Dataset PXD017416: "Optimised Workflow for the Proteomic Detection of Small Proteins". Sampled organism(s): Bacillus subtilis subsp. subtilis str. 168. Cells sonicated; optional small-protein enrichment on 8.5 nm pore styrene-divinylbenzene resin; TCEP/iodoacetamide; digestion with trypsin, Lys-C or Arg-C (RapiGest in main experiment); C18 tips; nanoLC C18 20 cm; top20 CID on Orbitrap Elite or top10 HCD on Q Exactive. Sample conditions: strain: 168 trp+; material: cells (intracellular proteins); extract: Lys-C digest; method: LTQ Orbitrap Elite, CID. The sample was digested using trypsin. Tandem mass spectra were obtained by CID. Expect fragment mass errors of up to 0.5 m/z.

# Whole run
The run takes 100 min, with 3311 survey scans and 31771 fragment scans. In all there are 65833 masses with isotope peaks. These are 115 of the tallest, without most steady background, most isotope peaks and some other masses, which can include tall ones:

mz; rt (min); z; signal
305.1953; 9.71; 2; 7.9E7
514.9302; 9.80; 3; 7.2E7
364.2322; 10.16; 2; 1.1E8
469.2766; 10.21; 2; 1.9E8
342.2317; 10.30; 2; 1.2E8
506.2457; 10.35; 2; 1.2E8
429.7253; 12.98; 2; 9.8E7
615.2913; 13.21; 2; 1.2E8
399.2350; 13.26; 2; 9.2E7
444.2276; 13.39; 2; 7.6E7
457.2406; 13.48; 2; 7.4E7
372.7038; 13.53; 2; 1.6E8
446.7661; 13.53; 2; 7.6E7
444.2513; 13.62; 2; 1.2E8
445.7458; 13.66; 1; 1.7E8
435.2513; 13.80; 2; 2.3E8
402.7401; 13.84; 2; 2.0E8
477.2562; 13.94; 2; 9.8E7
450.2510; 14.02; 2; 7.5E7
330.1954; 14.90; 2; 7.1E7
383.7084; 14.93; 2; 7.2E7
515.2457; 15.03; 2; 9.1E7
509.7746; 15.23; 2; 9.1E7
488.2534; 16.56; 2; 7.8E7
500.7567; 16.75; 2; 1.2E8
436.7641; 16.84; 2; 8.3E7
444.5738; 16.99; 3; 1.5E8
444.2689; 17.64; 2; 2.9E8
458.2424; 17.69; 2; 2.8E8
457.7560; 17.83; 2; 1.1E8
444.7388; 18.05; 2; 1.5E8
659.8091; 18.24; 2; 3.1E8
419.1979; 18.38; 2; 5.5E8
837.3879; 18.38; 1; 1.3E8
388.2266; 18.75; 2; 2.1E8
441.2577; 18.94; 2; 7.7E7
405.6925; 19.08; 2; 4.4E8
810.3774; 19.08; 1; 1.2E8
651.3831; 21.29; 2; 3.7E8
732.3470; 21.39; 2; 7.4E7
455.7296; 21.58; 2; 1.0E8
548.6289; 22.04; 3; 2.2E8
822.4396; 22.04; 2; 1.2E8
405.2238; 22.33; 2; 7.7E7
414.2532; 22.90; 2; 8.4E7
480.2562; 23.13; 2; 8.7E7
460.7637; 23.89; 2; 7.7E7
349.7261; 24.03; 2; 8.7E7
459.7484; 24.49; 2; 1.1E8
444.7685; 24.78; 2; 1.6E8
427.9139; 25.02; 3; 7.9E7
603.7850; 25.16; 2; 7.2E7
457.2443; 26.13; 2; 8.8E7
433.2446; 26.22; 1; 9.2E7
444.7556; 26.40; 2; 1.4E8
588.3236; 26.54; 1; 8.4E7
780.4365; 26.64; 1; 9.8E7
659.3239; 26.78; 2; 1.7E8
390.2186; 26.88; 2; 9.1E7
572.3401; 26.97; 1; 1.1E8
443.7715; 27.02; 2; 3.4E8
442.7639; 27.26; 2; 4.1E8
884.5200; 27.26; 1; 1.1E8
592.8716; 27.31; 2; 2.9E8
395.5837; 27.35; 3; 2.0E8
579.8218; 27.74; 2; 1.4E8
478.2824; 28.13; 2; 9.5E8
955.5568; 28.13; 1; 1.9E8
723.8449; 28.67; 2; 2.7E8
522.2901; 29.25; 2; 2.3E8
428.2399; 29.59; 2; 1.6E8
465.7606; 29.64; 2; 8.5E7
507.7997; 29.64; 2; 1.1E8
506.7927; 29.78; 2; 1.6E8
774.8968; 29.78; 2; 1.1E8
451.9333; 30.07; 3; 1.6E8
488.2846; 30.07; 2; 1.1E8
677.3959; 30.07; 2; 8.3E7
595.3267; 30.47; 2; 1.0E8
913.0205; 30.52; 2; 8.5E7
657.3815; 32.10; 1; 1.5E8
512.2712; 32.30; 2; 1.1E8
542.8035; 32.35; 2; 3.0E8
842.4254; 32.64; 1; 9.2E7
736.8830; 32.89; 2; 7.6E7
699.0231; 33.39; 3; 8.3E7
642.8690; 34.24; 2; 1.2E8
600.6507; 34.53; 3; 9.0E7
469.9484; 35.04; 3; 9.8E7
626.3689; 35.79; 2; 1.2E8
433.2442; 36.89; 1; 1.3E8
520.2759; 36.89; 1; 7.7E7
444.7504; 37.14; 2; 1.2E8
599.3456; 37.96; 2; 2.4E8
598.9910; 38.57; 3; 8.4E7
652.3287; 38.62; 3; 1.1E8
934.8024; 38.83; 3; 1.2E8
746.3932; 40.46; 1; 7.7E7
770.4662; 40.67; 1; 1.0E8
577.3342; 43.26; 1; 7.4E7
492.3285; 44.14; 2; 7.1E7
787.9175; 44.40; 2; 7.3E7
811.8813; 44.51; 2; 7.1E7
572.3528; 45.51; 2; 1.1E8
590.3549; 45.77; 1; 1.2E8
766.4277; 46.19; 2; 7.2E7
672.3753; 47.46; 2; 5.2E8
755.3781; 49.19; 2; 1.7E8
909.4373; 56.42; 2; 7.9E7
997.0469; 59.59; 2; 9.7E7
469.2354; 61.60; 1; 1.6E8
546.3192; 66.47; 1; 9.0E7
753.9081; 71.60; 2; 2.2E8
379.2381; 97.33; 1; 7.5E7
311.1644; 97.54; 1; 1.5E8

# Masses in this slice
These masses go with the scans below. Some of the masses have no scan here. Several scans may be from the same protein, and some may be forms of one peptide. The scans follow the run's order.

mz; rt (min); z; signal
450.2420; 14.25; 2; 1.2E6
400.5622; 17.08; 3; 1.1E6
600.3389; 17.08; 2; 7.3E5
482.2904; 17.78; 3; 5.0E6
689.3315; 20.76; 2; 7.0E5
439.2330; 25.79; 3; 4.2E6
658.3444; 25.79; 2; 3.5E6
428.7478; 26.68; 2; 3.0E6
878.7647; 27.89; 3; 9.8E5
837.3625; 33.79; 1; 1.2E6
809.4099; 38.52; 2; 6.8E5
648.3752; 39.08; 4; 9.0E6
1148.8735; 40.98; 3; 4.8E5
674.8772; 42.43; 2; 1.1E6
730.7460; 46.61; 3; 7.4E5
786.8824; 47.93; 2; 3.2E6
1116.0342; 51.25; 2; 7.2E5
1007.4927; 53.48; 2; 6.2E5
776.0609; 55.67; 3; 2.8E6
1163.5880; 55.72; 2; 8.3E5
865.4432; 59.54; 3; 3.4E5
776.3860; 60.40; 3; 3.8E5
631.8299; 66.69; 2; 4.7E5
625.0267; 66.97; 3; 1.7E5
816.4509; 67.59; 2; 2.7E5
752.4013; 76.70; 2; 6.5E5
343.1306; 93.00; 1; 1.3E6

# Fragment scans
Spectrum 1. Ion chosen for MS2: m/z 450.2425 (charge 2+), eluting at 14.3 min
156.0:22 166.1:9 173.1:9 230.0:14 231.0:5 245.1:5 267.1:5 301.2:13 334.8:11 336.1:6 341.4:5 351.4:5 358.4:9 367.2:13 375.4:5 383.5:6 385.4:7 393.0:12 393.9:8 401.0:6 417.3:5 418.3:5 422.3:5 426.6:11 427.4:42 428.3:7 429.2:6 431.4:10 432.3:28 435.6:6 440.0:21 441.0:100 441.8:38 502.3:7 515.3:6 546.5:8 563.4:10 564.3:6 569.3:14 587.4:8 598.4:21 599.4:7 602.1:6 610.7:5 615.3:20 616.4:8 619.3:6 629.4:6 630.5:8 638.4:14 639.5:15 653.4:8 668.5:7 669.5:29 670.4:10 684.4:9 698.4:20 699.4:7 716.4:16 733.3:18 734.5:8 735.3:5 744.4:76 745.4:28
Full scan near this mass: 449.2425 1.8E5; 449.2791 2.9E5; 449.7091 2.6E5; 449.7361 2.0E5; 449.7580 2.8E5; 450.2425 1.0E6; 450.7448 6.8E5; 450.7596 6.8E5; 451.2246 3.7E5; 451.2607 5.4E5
Assignment: RTIMLEH
Assignment confidence: likely
Other candidates: none close
Source protein: scyllo-inositol 2-dehydrogenase (NADP(+)) IolW (iolW, O32223), if the peptide is right
Fragment ions:
156.0	y1 +H
502.3	b4
615.3	b5 +L
744.4	b6 +E
267.1	y2-H2O
598.4	b5-NH3
230.0	a2
441.0	prec-H2O++
599.4	b5-NH3 iso1
616.4	b5 iso1
745.4	b6 iso1

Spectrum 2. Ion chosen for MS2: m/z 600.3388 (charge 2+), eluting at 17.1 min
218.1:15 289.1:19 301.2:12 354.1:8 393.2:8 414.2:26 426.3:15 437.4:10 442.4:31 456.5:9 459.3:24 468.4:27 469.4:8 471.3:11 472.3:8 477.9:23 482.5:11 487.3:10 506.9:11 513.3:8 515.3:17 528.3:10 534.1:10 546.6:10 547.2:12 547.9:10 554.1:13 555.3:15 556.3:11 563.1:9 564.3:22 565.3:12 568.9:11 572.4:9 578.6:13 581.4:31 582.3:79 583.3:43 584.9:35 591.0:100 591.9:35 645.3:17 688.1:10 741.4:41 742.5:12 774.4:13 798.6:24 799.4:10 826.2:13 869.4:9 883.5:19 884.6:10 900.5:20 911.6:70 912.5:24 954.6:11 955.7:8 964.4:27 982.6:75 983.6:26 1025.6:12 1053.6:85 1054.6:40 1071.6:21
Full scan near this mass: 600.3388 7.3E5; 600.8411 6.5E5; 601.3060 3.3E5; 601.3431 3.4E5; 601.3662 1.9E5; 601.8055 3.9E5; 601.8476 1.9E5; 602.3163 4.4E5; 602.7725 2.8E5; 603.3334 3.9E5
Assignment: GLVREGEGIAAK
Assignment confidence: near certain
Other candidates: none close
Source protein: Negative regulator of genetic competence ClpC/MecB (clpC, P37571)
Fragment ions:
218.1	y2 +AK
289.1	y3 +A
459.3	y5 +GI
645.3	y7 +GE
774.4	y8 +E
515.3	y10++ +VR
426.3	b4
555.3	b5 +E
741.4	b7 +GE
798.6	b8 +G
911.6	b9 +I
982.6	b10 +A
1053.6	b11 +A
883.5	a9
954.6	a10
1025.6	a11
591.0	prec-H2O++
742.5	b7 iso1
799.4	b8 iso1
983.6	b10 iso1
1054.6	b11 iso1

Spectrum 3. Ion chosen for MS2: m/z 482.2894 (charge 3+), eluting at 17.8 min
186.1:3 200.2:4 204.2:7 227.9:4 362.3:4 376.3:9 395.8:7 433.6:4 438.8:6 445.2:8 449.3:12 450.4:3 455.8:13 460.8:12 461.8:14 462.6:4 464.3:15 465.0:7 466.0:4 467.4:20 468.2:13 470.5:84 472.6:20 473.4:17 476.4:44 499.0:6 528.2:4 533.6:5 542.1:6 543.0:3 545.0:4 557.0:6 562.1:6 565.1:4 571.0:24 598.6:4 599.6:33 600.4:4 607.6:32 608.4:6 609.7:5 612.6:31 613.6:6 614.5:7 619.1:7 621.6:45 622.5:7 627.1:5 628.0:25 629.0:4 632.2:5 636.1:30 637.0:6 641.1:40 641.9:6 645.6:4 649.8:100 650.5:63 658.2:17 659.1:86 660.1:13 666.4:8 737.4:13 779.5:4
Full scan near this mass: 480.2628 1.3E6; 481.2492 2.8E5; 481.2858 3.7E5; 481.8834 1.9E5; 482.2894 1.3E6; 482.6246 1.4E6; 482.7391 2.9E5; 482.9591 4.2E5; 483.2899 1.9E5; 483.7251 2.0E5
Assignment: LSRRLGISLSGTGK
Assignment confidence: near certain
Other candidates: none close
Source protein: Small ribosomal subunit protein uS4 (rpsD, P21466)
Fragment ions:
204.2	y2 +GK
362.3	y4 +GT
449.3	y5 +S
499.0	b9++
571.0	b11++ +SG
621.6	b12++ +T
649.8	b13++ +G
612.6	b12-H2O++
641.1	b13-H2O++
666.4	y13++ or b6-NH3
476.4	prec-H2O+++
450.4	y5 iso1

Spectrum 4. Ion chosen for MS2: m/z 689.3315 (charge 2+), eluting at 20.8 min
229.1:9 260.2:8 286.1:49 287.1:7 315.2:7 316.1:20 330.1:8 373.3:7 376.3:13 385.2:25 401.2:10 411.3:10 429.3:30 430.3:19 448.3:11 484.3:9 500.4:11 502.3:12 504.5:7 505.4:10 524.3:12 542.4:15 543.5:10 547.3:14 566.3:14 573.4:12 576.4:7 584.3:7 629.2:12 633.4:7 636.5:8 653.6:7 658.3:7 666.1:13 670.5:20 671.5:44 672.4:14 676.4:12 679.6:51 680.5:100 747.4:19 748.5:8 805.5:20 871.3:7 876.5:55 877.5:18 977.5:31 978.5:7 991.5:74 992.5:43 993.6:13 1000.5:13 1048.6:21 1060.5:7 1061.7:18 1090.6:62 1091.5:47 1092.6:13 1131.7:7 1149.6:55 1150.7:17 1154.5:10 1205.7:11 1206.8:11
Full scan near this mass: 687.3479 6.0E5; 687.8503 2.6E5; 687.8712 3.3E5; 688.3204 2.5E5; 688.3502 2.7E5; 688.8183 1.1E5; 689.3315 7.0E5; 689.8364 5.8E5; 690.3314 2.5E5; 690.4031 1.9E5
Assignment: PMTATAEEGETLK
Assignment confidence: near certain
Other candidates: none close
Source protein: scyllo-inositol 2-dehydrogenase (NADP(+)) IolW (iolW, O32223)
Fragment ions:
260.2	y2 +LK
547.3	y5 +GET
676.4	y6 +E
805.5	y7 +E
876.5	y8 +A
977.5	y9 +T
1048.6	y10 +A
1149.6	y11 +T
229.1	b2 +PM
330.1	b3 +T
401.2	b4 +A
502.3	b5 +T
573.4	b6 +A
658.3	y6-H2O
1131.7	y11-H2O
484.3	b5-H2O
871.3	b9-NH3
373.3	a4
680.5	prec-H2O++
877.5	y8 iso1
978.5	y9 iso1
1150.7	y11 iso1

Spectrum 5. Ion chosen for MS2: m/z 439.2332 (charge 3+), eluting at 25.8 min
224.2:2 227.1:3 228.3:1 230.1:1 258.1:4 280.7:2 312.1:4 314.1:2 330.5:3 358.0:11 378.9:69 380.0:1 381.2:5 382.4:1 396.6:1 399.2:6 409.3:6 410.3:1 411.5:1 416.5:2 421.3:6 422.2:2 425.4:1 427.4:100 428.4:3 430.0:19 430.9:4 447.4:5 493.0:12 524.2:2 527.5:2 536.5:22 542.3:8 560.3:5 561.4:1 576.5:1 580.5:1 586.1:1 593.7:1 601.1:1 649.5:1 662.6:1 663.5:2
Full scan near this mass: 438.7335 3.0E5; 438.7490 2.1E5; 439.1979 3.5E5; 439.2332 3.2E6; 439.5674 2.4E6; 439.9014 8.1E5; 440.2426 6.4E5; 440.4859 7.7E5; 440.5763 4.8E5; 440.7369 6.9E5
Assignment: EDSLDPVIGRSK
Assignment confidence: near certain
Other candidates: none close
Source protein: Negative regulator of genetic competence ClpC/MecB (clpC, P37571)
Fragment ions:
447.4	y4
330.5	y6++ +VI
493.0	y9++ +LDP
536.5	y10++ +S
358.0	y10+++
227.1	b2-H2O
378.9	y7++ or b7++
427.4	y8-H2O++ or b4-H2O

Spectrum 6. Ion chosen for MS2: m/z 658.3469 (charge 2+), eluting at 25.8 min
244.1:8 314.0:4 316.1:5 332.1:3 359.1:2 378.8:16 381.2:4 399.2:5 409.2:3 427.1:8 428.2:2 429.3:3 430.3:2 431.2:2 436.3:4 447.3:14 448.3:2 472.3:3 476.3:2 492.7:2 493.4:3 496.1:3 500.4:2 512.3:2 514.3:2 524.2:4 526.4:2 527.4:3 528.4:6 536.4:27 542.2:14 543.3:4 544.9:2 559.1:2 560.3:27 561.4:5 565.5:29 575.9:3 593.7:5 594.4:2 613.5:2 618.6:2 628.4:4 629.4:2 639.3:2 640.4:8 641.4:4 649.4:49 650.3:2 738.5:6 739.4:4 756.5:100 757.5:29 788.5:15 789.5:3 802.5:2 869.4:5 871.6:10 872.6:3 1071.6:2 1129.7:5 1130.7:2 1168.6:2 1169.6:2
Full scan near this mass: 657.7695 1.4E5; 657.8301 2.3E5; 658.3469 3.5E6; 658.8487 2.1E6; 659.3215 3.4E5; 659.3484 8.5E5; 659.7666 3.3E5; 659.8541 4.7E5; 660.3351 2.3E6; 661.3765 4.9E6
Assignment: EDSLDPVIGRSK
Assignment confidence: near certain
Other candidates: none close
Source protein: Negative regulator of genetic competence ClpC/MecB (clpC, P37571)
Fragment ions:
447.3	y4
756.5	y7 +PVI
378.8	y7++
871.6	y8 +D
436.3	y8++
536.4	y10++ +SL
332.1	b3 +EDS
869.4	b8
429.3	y4-H2O
1168.6	y11-H2O
314.0	b3-H2O
542.2	b5-H2O
639.3	b6-H2O
560.3	b5 or y5
649.4	prec-H2O++
448.3	y4 iso1
757.5	y7 iso1
872.6	y8 iso1

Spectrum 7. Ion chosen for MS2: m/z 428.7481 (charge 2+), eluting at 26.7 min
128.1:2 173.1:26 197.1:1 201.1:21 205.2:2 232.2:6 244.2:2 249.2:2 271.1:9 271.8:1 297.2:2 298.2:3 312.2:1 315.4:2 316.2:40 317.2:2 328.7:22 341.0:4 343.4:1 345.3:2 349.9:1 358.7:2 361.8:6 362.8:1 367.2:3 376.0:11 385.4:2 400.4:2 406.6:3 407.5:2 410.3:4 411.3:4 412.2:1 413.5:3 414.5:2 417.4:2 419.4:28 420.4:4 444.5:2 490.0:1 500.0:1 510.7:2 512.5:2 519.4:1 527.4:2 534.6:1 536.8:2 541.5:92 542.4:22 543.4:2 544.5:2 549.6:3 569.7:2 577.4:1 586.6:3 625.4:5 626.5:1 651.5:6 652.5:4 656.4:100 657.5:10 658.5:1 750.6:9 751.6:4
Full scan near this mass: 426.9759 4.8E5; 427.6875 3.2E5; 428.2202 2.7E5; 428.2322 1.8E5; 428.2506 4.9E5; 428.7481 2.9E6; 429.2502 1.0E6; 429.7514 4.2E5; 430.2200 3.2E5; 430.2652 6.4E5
Assignment: SLDPVIGR
Assignment confidence: near certain
Other candidates: none close
Source protein: Negative regulator of genetic competence ClpC/MecB (clpC, P37571)
Fragment ions:
232.2	y2 +GR
345.3	y3 +I
541.5	y5 +PV
271.1	y5++
656.4	y6 +D
328.7	y6++
201.1	b2 +SL
316.2	b3 +D
625.4	b6 +PVI
298.2	b3-H2O
173.1	a2
542.4	y5 iso1
626.5	b6 iso1
657.5	y6 iso1

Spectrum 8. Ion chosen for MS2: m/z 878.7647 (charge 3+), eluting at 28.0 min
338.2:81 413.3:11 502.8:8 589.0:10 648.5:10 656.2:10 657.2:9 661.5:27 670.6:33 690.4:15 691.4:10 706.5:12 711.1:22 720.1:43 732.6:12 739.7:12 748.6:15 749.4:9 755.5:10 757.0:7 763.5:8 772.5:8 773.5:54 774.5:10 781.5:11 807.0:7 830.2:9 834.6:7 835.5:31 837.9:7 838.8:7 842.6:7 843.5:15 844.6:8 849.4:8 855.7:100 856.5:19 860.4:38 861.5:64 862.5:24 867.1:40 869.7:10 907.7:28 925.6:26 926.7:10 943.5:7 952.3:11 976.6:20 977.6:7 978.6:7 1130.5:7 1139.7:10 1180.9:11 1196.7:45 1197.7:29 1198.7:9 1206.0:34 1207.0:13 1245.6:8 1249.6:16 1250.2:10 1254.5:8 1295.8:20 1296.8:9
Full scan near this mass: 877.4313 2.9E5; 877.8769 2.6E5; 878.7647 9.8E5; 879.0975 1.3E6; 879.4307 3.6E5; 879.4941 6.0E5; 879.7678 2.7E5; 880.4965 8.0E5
Assignment: HSTSRLVGSPPGYVGYDEGGQLTEK
Assignment confidence: near certain
Other candidates: none close
Source protein: Negative regulator of genetic competence ClpC/MecB (clpC, P37571)
Fragment ions:
732.6	y7
861.5	y8 +E
976.6	y9 +D
1139.7	y10 +Y
1196.7	y11 +G
1295.8	y12 +V
648.5	y12++
807.0	y15++ +PGY
855.7	y16++ +P
1206.0	y23++
1249.6	y24++ +S
413.3	b4
781.5	b7 +RLV
925.6	b9 +GS
589.0	b12++ +PPG
670.6	b13++ +Y
720.1	b14++ +V
748.6	b15++ +G
830.2	b16++ +Y
952.3	b18++ +DE
843.5	y8-H2O
763.5	b7-H2O
907.7	b9-H2O
661.5	b13-H2O++
711.1	b14-H2O++
739.7	b15-H2O++
844.6	y8-H2O iso1
862.5	y8 iso1
926.7	b9 iso1
1197.7	y11 iso1
1296.8	y12 iso1

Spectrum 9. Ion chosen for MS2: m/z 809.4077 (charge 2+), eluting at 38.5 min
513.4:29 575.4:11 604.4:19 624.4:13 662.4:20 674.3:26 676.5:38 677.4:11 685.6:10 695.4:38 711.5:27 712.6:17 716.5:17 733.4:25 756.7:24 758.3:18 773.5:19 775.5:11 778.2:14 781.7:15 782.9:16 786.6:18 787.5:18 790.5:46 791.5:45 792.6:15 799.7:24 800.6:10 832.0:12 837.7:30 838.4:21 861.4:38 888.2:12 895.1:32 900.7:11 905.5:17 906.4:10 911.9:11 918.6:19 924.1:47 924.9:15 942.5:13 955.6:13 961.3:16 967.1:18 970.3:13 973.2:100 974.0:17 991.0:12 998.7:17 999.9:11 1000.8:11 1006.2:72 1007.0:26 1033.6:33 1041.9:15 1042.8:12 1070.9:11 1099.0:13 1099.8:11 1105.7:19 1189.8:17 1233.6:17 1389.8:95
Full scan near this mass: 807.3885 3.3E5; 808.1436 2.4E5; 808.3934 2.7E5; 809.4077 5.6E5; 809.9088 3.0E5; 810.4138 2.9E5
Assignment: VAEEGVDLEYGARPL
Assignment confidence: near certain
Other candidates: none close
Source protein: Negative regulator of genetic competence ClpC/MecB (clpC, P37571)
Fragment ions:
513.4	y5
676.5	y6 +Y
918.6	y8 +LE
1033.6	y9 +D
1189.8	y11 +GV
942.5	b9
1105.7	b10 +Y
1233.6	b12 +GA
1389.8	b13 +R
695.4	b13++
787.5	y7-H2O
677.4	y6 iso1

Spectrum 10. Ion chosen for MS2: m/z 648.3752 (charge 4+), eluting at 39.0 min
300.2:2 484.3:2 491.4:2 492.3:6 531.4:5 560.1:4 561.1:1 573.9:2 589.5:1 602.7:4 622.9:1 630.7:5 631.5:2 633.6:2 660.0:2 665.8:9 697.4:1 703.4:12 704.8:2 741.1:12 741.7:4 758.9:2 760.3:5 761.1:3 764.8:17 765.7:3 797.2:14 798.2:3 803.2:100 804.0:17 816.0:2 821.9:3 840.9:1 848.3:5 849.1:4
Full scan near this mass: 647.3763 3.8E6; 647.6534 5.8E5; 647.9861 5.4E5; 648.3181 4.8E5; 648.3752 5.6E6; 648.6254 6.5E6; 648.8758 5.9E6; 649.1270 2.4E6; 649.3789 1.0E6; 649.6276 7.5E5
Assignment: unassigned

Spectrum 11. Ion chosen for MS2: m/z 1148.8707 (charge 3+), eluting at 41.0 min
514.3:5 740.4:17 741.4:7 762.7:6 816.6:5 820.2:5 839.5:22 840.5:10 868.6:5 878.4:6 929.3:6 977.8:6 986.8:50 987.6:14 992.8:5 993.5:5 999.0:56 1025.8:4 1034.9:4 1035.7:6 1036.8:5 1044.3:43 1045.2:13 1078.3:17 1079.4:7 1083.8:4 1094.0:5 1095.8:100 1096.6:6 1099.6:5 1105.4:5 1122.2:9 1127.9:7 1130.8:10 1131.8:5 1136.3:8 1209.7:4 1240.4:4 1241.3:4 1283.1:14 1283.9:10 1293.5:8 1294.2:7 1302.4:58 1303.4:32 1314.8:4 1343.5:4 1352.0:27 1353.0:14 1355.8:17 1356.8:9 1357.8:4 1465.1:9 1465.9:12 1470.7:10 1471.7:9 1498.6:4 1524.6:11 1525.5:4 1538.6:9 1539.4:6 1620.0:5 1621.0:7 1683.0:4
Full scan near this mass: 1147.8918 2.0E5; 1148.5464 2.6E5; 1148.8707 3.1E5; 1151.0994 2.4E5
Assignment: YGIDGQ(+0.98)EDALRAGRKPEDDSWGADVPEFYGK as its M+2 isotope
Assignment confidence: very likely
Other candidates: none close
Source protein: scyllo-inositol 2-dehydrogenase (NADP(+)) IolW (iolW, O32223)
Fragment ions:
514.3	y4
740.4	y6 +PE
839.5	y7 +V
1355.8	y12
1470.7	y13 +D
1283.1	y23++
999.0	y27+++
816.6	b15++
986.8	b18++ +PED
1044.3	b19++ +D
1209.7	b22++ +SWG
1302.4	b24++ +AD
1352.0	b25++ +V
1465.1	b27++ +PE
1538.6	b28++ +F
1293.5	b24-H2O++
741.4	y6 iso1
840.5	y7 iso1
1356.8	y12 iso1
1471.7	y13 iso1

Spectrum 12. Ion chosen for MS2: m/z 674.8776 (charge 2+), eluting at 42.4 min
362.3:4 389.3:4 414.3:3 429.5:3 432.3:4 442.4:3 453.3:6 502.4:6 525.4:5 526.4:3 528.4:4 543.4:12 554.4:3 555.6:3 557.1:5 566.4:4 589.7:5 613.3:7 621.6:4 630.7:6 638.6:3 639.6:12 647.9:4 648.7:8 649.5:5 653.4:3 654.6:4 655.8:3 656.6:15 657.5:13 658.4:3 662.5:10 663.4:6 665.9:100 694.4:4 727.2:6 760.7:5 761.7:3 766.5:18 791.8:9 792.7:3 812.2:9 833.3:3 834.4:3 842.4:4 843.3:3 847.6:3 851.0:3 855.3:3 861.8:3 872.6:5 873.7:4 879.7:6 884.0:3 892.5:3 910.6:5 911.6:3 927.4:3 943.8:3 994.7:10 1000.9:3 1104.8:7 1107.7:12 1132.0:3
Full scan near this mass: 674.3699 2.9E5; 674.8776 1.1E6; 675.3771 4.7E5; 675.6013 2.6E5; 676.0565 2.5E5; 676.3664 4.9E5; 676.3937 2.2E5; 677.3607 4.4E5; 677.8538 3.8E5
Assignment: QIIDLTYIQNK
Assignment confidence: near certain
Other candidates: none close
Source protein: RNA polymerase sigma-B factor (sigB, P06574)
Fragment ions:
389.3	y3 +QNK
502.4	y4 +I
766.5	y6 +TY
879.7	y7 +L
994.7	y8 +D
1107.7	y9 +I
847.6	b7
453.3	b4-NH3
566.4	b5-NH3
442.4	a4
656.6	a6
665.9	prec-H2O++

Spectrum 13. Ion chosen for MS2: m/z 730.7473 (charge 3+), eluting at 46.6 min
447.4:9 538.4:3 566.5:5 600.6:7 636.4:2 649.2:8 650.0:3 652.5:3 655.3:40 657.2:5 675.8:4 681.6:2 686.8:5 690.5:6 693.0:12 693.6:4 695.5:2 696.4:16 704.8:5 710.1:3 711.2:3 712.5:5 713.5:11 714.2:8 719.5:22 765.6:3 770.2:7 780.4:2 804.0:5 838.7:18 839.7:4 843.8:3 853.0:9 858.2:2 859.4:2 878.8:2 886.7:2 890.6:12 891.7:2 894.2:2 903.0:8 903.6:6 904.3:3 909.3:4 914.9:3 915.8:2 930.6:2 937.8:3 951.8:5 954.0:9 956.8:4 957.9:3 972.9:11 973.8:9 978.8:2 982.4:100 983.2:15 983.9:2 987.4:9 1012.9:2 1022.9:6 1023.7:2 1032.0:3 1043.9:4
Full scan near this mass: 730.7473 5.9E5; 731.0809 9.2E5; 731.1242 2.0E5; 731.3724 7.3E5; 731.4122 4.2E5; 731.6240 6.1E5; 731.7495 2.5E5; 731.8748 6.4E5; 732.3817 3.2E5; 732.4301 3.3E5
Assignment: NIGTEHILLGLVREGEGIAAK
Assignment confidence: near certain
Other candidates: none close
Source protein: Negative regulator of genetic competence ClpC/MecB (clpC, P37571)
Fragment ions:
930.6	y9
713.5	y14++
838.7	y16++ +HI
903.0	y17++ +E
954.0	y18++ +T
982.4	y19++ +G
655.3	y19+++
693.0	y20+++ +I
987.4	b19++

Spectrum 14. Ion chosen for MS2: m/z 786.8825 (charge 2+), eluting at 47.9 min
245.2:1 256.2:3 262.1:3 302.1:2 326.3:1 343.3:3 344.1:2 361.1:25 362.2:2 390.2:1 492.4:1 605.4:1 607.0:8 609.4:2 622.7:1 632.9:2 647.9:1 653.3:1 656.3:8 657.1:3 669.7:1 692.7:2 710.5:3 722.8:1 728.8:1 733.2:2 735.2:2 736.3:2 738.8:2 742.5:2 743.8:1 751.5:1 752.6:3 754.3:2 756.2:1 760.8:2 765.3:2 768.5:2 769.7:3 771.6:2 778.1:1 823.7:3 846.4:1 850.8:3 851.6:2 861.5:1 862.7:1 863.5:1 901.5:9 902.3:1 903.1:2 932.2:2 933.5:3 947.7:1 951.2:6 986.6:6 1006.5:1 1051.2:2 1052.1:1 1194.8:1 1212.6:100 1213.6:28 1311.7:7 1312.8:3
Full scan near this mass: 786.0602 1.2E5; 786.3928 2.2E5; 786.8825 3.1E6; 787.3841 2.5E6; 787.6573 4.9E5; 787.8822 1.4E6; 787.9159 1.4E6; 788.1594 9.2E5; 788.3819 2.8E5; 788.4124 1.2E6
Assignment: NFVPEYLTFDAEK
Assignment confidence: near certain
Other candidates: none close
Source protein: Small ribosomal subunit protein uS4 (rpsD, P21466)
Fragment ions:
710.5	y6
986.6	y8 +YL
1212.6	y10 +PE
607.0	y10++
1311.7	y11 +V
656.3	y11++
262.1	b2 +NF
361.1	b3 +V
343.3	b3-H2O
733.2	b6-NH3
362.2	b3 iso1
1213.6	y10 iso1
1312.8	y11 iso1

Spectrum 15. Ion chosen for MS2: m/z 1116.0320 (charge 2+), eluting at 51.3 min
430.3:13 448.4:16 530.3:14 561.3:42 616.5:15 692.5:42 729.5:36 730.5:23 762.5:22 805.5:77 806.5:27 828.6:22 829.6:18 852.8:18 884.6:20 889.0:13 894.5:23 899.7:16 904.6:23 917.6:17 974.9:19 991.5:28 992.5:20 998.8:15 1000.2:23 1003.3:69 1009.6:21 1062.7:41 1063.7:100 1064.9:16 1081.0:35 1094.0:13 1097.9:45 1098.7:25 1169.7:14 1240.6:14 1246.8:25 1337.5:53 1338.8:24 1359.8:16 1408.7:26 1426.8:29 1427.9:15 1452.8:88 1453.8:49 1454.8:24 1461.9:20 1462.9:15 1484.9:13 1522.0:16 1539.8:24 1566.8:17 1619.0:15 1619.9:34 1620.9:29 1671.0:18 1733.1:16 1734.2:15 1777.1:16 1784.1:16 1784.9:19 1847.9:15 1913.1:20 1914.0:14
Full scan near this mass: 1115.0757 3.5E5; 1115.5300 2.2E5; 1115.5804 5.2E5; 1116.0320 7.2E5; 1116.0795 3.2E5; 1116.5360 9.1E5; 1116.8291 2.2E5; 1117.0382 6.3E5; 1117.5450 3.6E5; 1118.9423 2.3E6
Assignment: LLGGGGPNIDC(+57.02)DASVLMLEN(+0.98)GK
Assignment confidence: very likely
Other candidates: none close
Source protein: Stress response protein SCP2 (yceC, P81100)
Fragment ions:
448.4	y4
561.3	y5 +L
692.5	y6 +M
805.5	y7 +L
904.6	y8 +V
991.5	y9 +S
1062.7	y10 +A
1337.5	y12 +C(+57.02)D
1452.8	y13 +D
1777.1	y16 +PNI
889.0	y16++
917.6	y17++ +G
1003.3	y20++ +GGG
894.5	b10
1169.7	b12 +C(+57.02)D
1240.6	b13 +A
1426.8	b15 +SV
1539.8	b16 +L
1671.0	b17 +M
1784.1	b18 +L
1913.1	b19 +E
430.3	y4-H2O
762.5	b9-NH3
1408.7	b15-H2O
806.5	y7 iso1
992.5	y9 iso1
1427.9	b15 iso1
1453.8	y13 iso1
1784.9	b18 iso1
1914.0	b19 iso1

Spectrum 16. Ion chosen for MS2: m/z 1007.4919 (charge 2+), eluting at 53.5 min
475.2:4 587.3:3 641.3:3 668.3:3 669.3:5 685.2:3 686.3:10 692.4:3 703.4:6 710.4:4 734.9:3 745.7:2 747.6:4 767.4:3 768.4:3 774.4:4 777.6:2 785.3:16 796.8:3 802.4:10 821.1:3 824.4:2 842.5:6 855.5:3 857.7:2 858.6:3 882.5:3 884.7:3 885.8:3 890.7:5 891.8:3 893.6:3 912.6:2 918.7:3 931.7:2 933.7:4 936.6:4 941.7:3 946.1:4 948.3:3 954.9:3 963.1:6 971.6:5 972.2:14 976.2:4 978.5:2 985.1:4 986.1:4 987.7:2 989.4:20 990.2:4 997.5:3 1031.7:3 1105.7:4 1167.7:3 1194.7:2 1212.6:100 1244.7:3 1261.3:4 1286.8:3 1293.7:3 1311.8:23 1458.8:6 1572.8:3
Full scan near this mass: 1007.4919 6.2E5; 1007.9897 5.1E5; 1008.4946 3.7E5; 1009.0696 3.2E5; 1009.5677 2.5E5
Against scan 14, this peptide measures about 441.22 Da heavier. Shared peaks include scan 14's y6, y10 and y11. Shifted by that mass: scan 14's b2 to 703.4 (b6 here), b3 to 802.4 (b7 here).
Assignment: VEVNNFVPEYLTFDAEK
Assignment confidence: very likely
Other candidates: none close
Source protein: Small ribosomal subunit protein uS4 (rpsD, P21466)
Fragment ions:
710.4	y6
1212.6	y10
1311.8	y11 +V
1458.8	y12 +F
1572.8	y13 +N
893.6	y15++ +VN
703.4	b6
802.4	b7 +V
692.4	y6-H2O
1194.7	y10-H2O
1293.7	y11-H2O
686.3	b6-NH3
785.3	b7-NH3
882.5	b8-NH3
1286.8	b11-H2O
774.4	a7

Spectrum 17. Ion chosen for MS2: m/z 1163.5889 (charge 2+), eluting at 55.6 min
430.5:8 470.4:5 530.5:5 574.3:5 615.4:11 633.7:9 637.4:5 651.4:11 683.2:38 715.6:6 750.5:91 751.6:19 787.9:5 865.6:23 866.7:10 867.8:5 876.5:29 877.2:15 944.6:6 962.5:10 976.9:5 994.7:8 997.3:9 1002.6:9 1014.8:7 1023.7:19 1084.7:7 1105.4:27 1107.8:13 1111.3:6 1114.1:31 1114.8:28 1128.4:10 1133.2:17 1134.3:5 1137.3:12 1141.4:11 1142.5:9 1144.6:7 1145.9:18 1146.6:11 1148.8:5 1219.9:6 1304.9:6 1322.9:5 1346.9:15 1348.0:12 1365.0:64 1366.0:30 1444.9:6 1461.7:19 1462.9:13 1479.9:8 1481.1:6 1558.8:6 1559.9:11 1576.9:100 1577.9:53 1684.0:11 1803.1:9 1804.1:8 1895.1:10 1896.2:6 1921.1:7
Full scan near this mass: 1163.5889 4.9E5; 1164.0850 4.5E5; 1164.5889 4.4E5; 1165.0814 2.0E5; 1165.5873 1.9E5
Assignment: FAAVGEGTNDTRLEDIISRYV
Assignment confidence: near certain
Other candidates: none close
Source protein: Stress response protein SCP2 (yceC, P81100)
Fragment ions:
637.4	y5
750.5	y6 +I
865.6	y7 +D
994.7	y8 +E
1107.8	y9 +L
1365.0	y11 +TR
683.2	y11++
1479.9	y12 +D
876.5	y15++ +GTN
962.5	b10
1219.9	b12 +TR
1461.7	b14 +LE
1576.9	b15 +D
1803.1	b17 +II
1023.7	b19++ +SR
1105.4	b20++ +Y
1346.9	y11-H2O
1921.1	y17-NH3
615.4	b7-NH3
715.6	b8-H2O
944.6	b10-H2O
1444.9	b14-NH3
1558.8	b15-H2O
1559.9	b15-NH3
1304.9	a13
751.6	y6 iso1
866.7	y7 iso1
1348.0	y11-H2O iso1
1366.0	y11 iso1
1462.9	b14 iso1
1481.1	y12 iso1
1577.9	b15 iso1
1804.1	b17 iso1

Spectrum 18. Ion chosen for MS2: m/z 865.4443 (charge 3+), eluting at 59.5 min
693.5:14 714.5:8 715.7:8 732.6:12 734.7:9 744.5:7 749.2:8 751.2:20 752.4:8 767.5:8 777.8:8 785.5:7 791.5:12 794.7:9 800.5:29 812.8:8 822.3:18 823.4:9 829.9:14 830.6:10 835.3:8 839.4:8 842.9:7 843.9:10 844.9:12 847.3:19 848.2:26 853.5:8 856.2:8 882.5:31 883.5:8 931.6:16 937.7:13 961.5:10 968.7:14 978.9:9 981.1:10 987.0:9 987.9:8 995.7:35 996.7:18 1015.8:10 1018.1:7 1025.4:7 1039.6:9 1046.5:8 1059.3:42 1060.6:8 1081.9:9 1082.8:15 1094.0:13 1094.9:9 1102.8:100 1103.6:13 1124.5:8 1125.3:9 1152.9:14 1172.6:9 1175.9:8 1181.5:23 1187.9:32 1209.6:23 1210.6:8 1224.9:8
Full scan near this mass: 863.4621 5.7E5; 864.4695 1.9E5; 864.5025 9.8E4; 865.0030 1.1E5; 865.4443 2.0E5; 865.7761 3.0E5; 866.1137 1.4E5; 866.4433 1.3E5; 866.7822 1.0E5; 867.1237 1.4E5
Assignment: GYGLSGSVFHGPLLDVLDEYQISK
Assignment confidence: near certain
Other candidates: none close
Source protein: scyllo-inositol 2-dehydrogenase (NADP(+)) IolW (iolW, O32223)
Fragment ions:
767.5	y6
882.5	y7 +D
995.7	y8 +L
1209.6	y10 +DV
937.7	y16++
1059.3	y19++ +GSV
1102.8	y20++ +S
1187.9	y22++ +GL
751.2	b15++
800.5	b16++ +V
1060.6	b20++
1224.9	b23++ +QIS
693.5	b14++ or a8
883.5	y7 iso1
996.7	y8 iso1
1210.6	y10 iso1

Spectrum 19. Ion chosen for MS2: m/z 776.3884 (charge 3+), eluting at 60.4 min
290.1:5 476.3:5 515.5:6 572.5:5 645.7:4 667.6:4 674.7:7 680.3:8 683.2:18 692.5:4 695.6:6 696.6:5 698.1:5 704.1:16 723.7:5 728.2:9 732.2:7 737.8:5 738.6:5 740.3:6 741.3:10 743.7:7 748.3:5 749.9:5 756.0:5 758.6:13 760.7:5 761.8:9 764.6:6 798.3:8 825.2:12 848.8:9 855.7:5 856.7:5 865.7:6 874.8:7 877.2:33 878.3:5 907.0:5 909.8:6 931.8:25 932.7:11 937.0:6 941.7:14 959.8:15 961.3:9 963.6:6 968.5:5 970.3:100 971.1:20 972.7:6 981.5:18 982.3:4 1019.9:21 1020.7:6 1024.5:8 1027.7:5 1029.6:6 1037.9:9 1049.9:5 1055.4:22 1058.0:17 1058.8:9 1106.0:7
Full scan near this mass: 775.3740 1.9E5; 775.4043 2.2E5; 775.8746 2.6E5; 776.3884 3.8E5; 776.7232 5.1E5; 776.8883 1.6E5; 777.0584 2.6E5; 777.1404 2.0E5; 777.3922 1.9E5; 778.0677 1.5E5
Assignment: FAAVGEGTN(+0.98)DTRLEDIISRYV
Assignment confidence: very likely
Other candidates: none close
Source protein: Stress response protein SCP2 (yceC, P81100)
Fragment ions:
798.3	y13++
848.8	y14++ +T
877.2	y15++ +G
941.7	y16++ +E
970.3	y17++ +G
1019.9	y18++ +V
680.3	y18+++
1055.4	y19++ +A
704.1	y19+++
290.1	b3 +FAA
1024.5	b19++
683.2	y11++ or b19+++

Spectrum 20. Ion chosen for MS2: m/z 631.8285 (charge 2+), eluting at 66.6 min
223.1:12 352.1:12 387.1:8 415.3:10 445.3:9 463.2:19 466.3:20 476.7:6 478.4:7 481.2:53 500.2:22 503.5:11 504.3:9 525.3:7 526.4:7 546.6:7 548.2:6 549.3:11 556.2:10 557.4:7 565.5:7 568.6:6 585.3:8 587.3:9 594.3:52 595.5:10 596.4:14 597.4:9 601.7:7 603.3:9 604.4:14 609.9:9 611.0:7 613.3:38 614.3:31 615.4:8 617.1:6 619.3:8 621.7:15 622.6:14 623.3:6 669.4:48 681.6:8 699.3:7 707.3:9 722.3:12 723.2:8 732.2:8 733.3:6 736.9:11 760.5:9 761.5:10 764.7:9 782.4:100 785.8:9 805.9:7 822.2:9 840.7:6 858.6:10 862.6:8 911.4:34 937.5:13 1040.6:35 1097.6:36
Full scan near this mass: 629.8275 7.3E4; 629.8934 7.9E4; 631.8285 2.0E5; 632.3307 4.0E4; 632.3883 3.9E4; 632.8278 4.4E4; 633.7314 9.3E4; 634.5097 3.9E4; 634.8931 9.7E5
Assignment: IVLDDLIEEGF
Assignment confidence: near certain
Other candidates: none close
Source protein: (R,R)-butanediol dehydrogenase (bdhA, O34788)
Fragment ions:
223.1	y2 +GF
352.1	y3 +E
481.2	y4 +E
594.3	y5 +I
707.3	y6 +L
822.2	y7 +D
937.5	y8 +D
556.2	b5
669.4	b6 +L
782.4	b7 +I
911.4	b8 +E
1040.6	b9 +E
1097.6	b10 +G
463.2	y4-H2O

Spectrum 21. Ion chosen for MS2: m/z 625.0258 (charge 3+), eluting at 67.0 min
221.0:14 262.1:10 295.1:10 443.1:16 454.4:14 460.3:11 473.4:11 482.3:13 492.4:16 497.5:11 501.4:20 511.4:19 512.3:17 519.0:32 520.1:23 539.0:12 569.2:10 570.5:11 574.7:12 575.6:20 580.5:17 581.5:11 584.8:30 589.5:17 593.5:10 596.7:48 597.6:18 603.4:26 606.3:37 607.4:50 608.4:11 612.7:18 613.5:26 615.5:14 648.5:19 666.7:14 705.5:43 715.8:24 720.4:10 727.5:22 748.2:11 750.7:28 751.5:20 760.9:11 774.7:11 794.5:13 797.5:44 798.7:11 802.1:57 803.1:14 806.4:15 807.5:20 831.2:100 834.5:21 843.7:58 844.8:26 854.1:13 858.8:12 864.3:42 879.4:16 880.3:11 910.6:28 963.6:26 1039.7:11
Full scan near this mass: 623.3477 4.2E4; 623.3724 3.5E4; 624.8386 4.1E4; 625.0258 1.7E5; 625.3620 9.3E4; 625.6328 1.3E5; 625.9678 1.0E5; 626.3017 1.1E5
Assignment: KIVLDDLIEEGFGALIK
Assignment confidence: near certain
Other candidates: none close
Source protein: (R,R)-butanediol dehydrogenase (bdhA, O34788)
Fragment ions:
501.4	y5
648.5	y6 +F
705.5	y7 +G
834.5	y8 +E
963.6	y9 +E
482.3	y9++
539.0	y10++ +I
454.4	b4
797.5	b7 +DDL
910.6	b8 +I
584.8	b10++ +EE
613.5	b11++ +G
864.3	b16++
807.5	b15++ or y15-H2O++

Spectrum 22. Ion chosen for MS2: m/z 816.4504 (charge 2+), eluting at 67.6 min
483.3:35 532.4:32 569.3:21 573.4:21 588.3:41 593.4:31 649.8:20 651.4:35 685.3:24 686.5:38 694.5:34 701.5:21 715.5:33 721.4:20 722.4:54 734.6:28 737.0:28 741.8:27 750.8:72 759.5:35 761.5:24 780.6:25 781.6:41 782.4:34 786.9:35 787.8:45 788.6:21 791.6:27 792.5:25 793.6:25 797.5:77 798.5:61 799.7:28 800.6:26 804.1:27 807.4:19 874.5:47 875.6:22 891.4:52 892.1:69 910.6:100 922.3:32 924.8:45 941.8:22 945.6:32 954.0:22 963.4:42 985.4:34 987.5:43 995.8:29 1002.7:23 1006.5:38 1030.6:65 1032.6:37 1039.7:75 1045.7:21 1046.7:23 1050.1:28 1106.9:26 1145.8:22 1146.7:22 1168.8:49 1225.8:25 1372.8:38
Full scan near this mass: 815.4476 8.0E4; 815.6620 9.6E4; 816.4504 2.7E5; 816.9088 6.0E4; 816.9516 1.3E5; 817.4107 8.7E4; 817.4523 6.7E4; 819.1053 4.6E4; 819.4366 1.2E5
Against scan 21, the neutral mass is about 241.17 Da lighter. Shared peaks include scan 21's b7 and b8. Shifted by that mass: that scan's y8 to 593.4 (y6 here), y9 to 722.4 (y7 here).
Assignment: KIVLDDLIEEGFGAL
Assignment confidence: near certain
Other candidates: none close
Source protein: (R,R)-butanediol dehydrogenase (bdhA, O34788)
Fragment ions:
593.4	y6
722.4	y7 +E
569.3	b5
797.5	b7 +DL
910.6	b8 +I
1039.7	b9 +E
1168.8	b10 +E
1225.8	b11 +G
1372.8	b12 +F
780.6	b7-NH3
807.4	prec-H2O++

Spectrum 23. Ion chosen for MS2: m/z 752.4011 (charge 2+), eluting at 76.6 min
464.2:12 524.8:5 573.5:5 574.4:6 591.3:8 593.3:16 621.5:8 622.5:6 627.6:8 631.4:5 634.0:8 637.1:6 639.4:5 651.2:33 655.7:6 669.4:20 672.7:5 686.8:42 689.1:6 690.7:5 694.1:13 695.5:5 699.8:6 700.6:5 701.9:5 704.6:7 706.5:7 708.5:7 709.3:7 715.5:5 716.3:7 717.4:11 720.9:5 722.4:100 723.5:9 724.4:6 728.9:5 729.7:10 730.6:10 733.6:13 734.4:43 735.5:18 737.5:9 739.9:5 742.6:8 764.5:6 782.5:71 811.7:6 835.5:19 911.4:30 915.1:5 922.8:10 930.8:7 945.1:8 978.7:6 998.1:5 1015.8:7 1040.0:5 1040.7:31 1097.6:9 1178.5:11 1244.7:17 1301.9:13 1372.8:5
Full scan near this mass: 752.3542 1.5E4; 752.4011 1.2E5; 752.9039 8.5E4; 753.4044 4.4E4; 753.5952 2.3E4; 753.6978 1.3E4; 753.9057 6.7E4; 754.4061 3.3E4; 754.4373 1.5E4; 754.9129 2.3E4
Against scan 22, the neutral mass is about 128.10 Da lighter. The peaks in common include that scan's y6 and y7. Shifted by that mass: that scan's b7 to 669.4 (b6 here), b8 to 782.5 (b7 here), b9 to 911.4 (b8 here), b10 to 1040.7 (b9 here), b11 to 1097.6 (b10 here).
Assignment: IVLDDLIEEGFGAL
Assignment confidence: near certain
Other candidates: none close
Source protein: (R,R)-butanediol dehydrogenase (bdhA, O34788)
Fragment ions:
464.2	y5
593.3	y6 +E
722.4	y7 +E
835.5	y8 +I
1178.5	y11 +DDL
669.4	b6
782.5	b7 +I
911.4	b8 +E
1040.7	b9 +E
1097.6	b10 +G
1244.7	b11 +F
1301.9	b12 +G
651.2	b6-H2O
764.5	b7-H2O
723.5	y7 iso1

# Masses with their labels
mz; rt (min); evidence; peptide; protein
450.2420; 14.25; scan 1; RTIMLEH (uncertain); iolW, if the peptide is right
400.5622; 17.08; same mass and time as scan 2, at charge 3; GLVREGEGIAAK; clpC
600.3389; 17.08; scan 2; GLVREGEGIAAK; clpC
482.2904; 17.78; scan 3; LSRRLGISLSGTGK; rpsD
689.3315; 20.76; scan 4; PMTATAEEGETLK; iolW
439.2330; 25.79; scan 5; EDSLDPVIGRSK; clpC
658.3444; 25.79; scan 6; EDSLDPVIGRSK; clpC
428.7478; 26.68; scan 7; SLDPVIGR; clpC
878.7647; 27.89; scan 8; HSTSRLVGSPPGYVGYDEGGQLTEK; clpC
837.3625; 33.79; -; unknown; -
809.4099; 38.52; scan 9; VAEEGVDLEYGARPL; clpC
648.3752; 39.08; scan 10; unknown; -
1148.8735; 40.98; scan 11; YGIDGQ(+0.98)EDALRAGRKPEDDSWGADVPEFYGK as its M+2 isotope; iolW
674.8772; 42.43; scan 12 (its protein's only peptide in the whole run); QIIDLTYIQNK; sigB (rests on one peptide)
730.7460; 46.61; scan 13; NIGTEHILLGLVREGEGIAAK; clpC
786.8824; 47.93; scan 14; NFVPEYLTFDAEK; rpsD
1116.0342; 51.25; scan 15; LLGGGGPNIDC(+57.02)DASVLMLEN(+0.98)GK; yceC
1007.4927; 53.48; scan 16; VEVNNFVPEYLTFDAEK; rpsD
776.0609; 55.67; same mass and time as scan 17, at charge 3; FAAVGEGTNDTRLEDIISRYV; yceC
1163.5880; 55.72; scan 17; FAAVGEGTNDTRLEDIISRYV; yceC
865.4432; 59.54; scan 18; GYGLSGSVFHGPLLDVLDEYQISK; iolW
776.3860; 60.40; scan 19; FAAVGEGTN(+0.98)DTRLEDIISRYV; yceC
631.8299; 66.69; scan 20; IVLDDLIEEGF; bdhA
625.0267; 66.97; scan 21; KIVLDDLIEEGFGALIK; bdhA
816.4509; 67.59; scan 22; KIVLDDLIEEGFGAL; bdhA
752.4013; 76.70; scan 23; IVLDDLIEEGFGAL; bdhA
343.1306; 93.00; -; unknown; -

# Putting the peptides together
- Scans 2, 5, 6, 7, 8, 9 and 13: 6 peptides of Negative regulator of genetic competence ClpC/MecB (clpC, P37571). These scans cover residues 28-48, 176-187, 581-605 and 751-765 of its 810 residues.
- Scans 3, 14 and 16: 3 peptides of Small ribosomal subunit protein uS4 (rpsD, P21466). These scans cover residues 11-24 and 155-171 of its 200 residues.
- Scans 4, 11 and 18: 3 peptides of scyllo-inositol 2-dehydrogenase (NADP(+)) IolW (iolW, O32223). These scans cover residues 20-43, 105-117 and 259-289 of its 358 residues. Scan 1 may belong here too.
- Scans 15, 17 and 19: 2 peptides of Stress response protein SCP2 (yceC, P81100). These scans cover residues 42-63 and 179-199 of its 199 residues.
- Scans 20, 21, 22 and 23: 4 peptides of (R,R)-butanediol dehydrogenase (bdhA, O34788). These scans cover residues 318-334 of its 346 residues.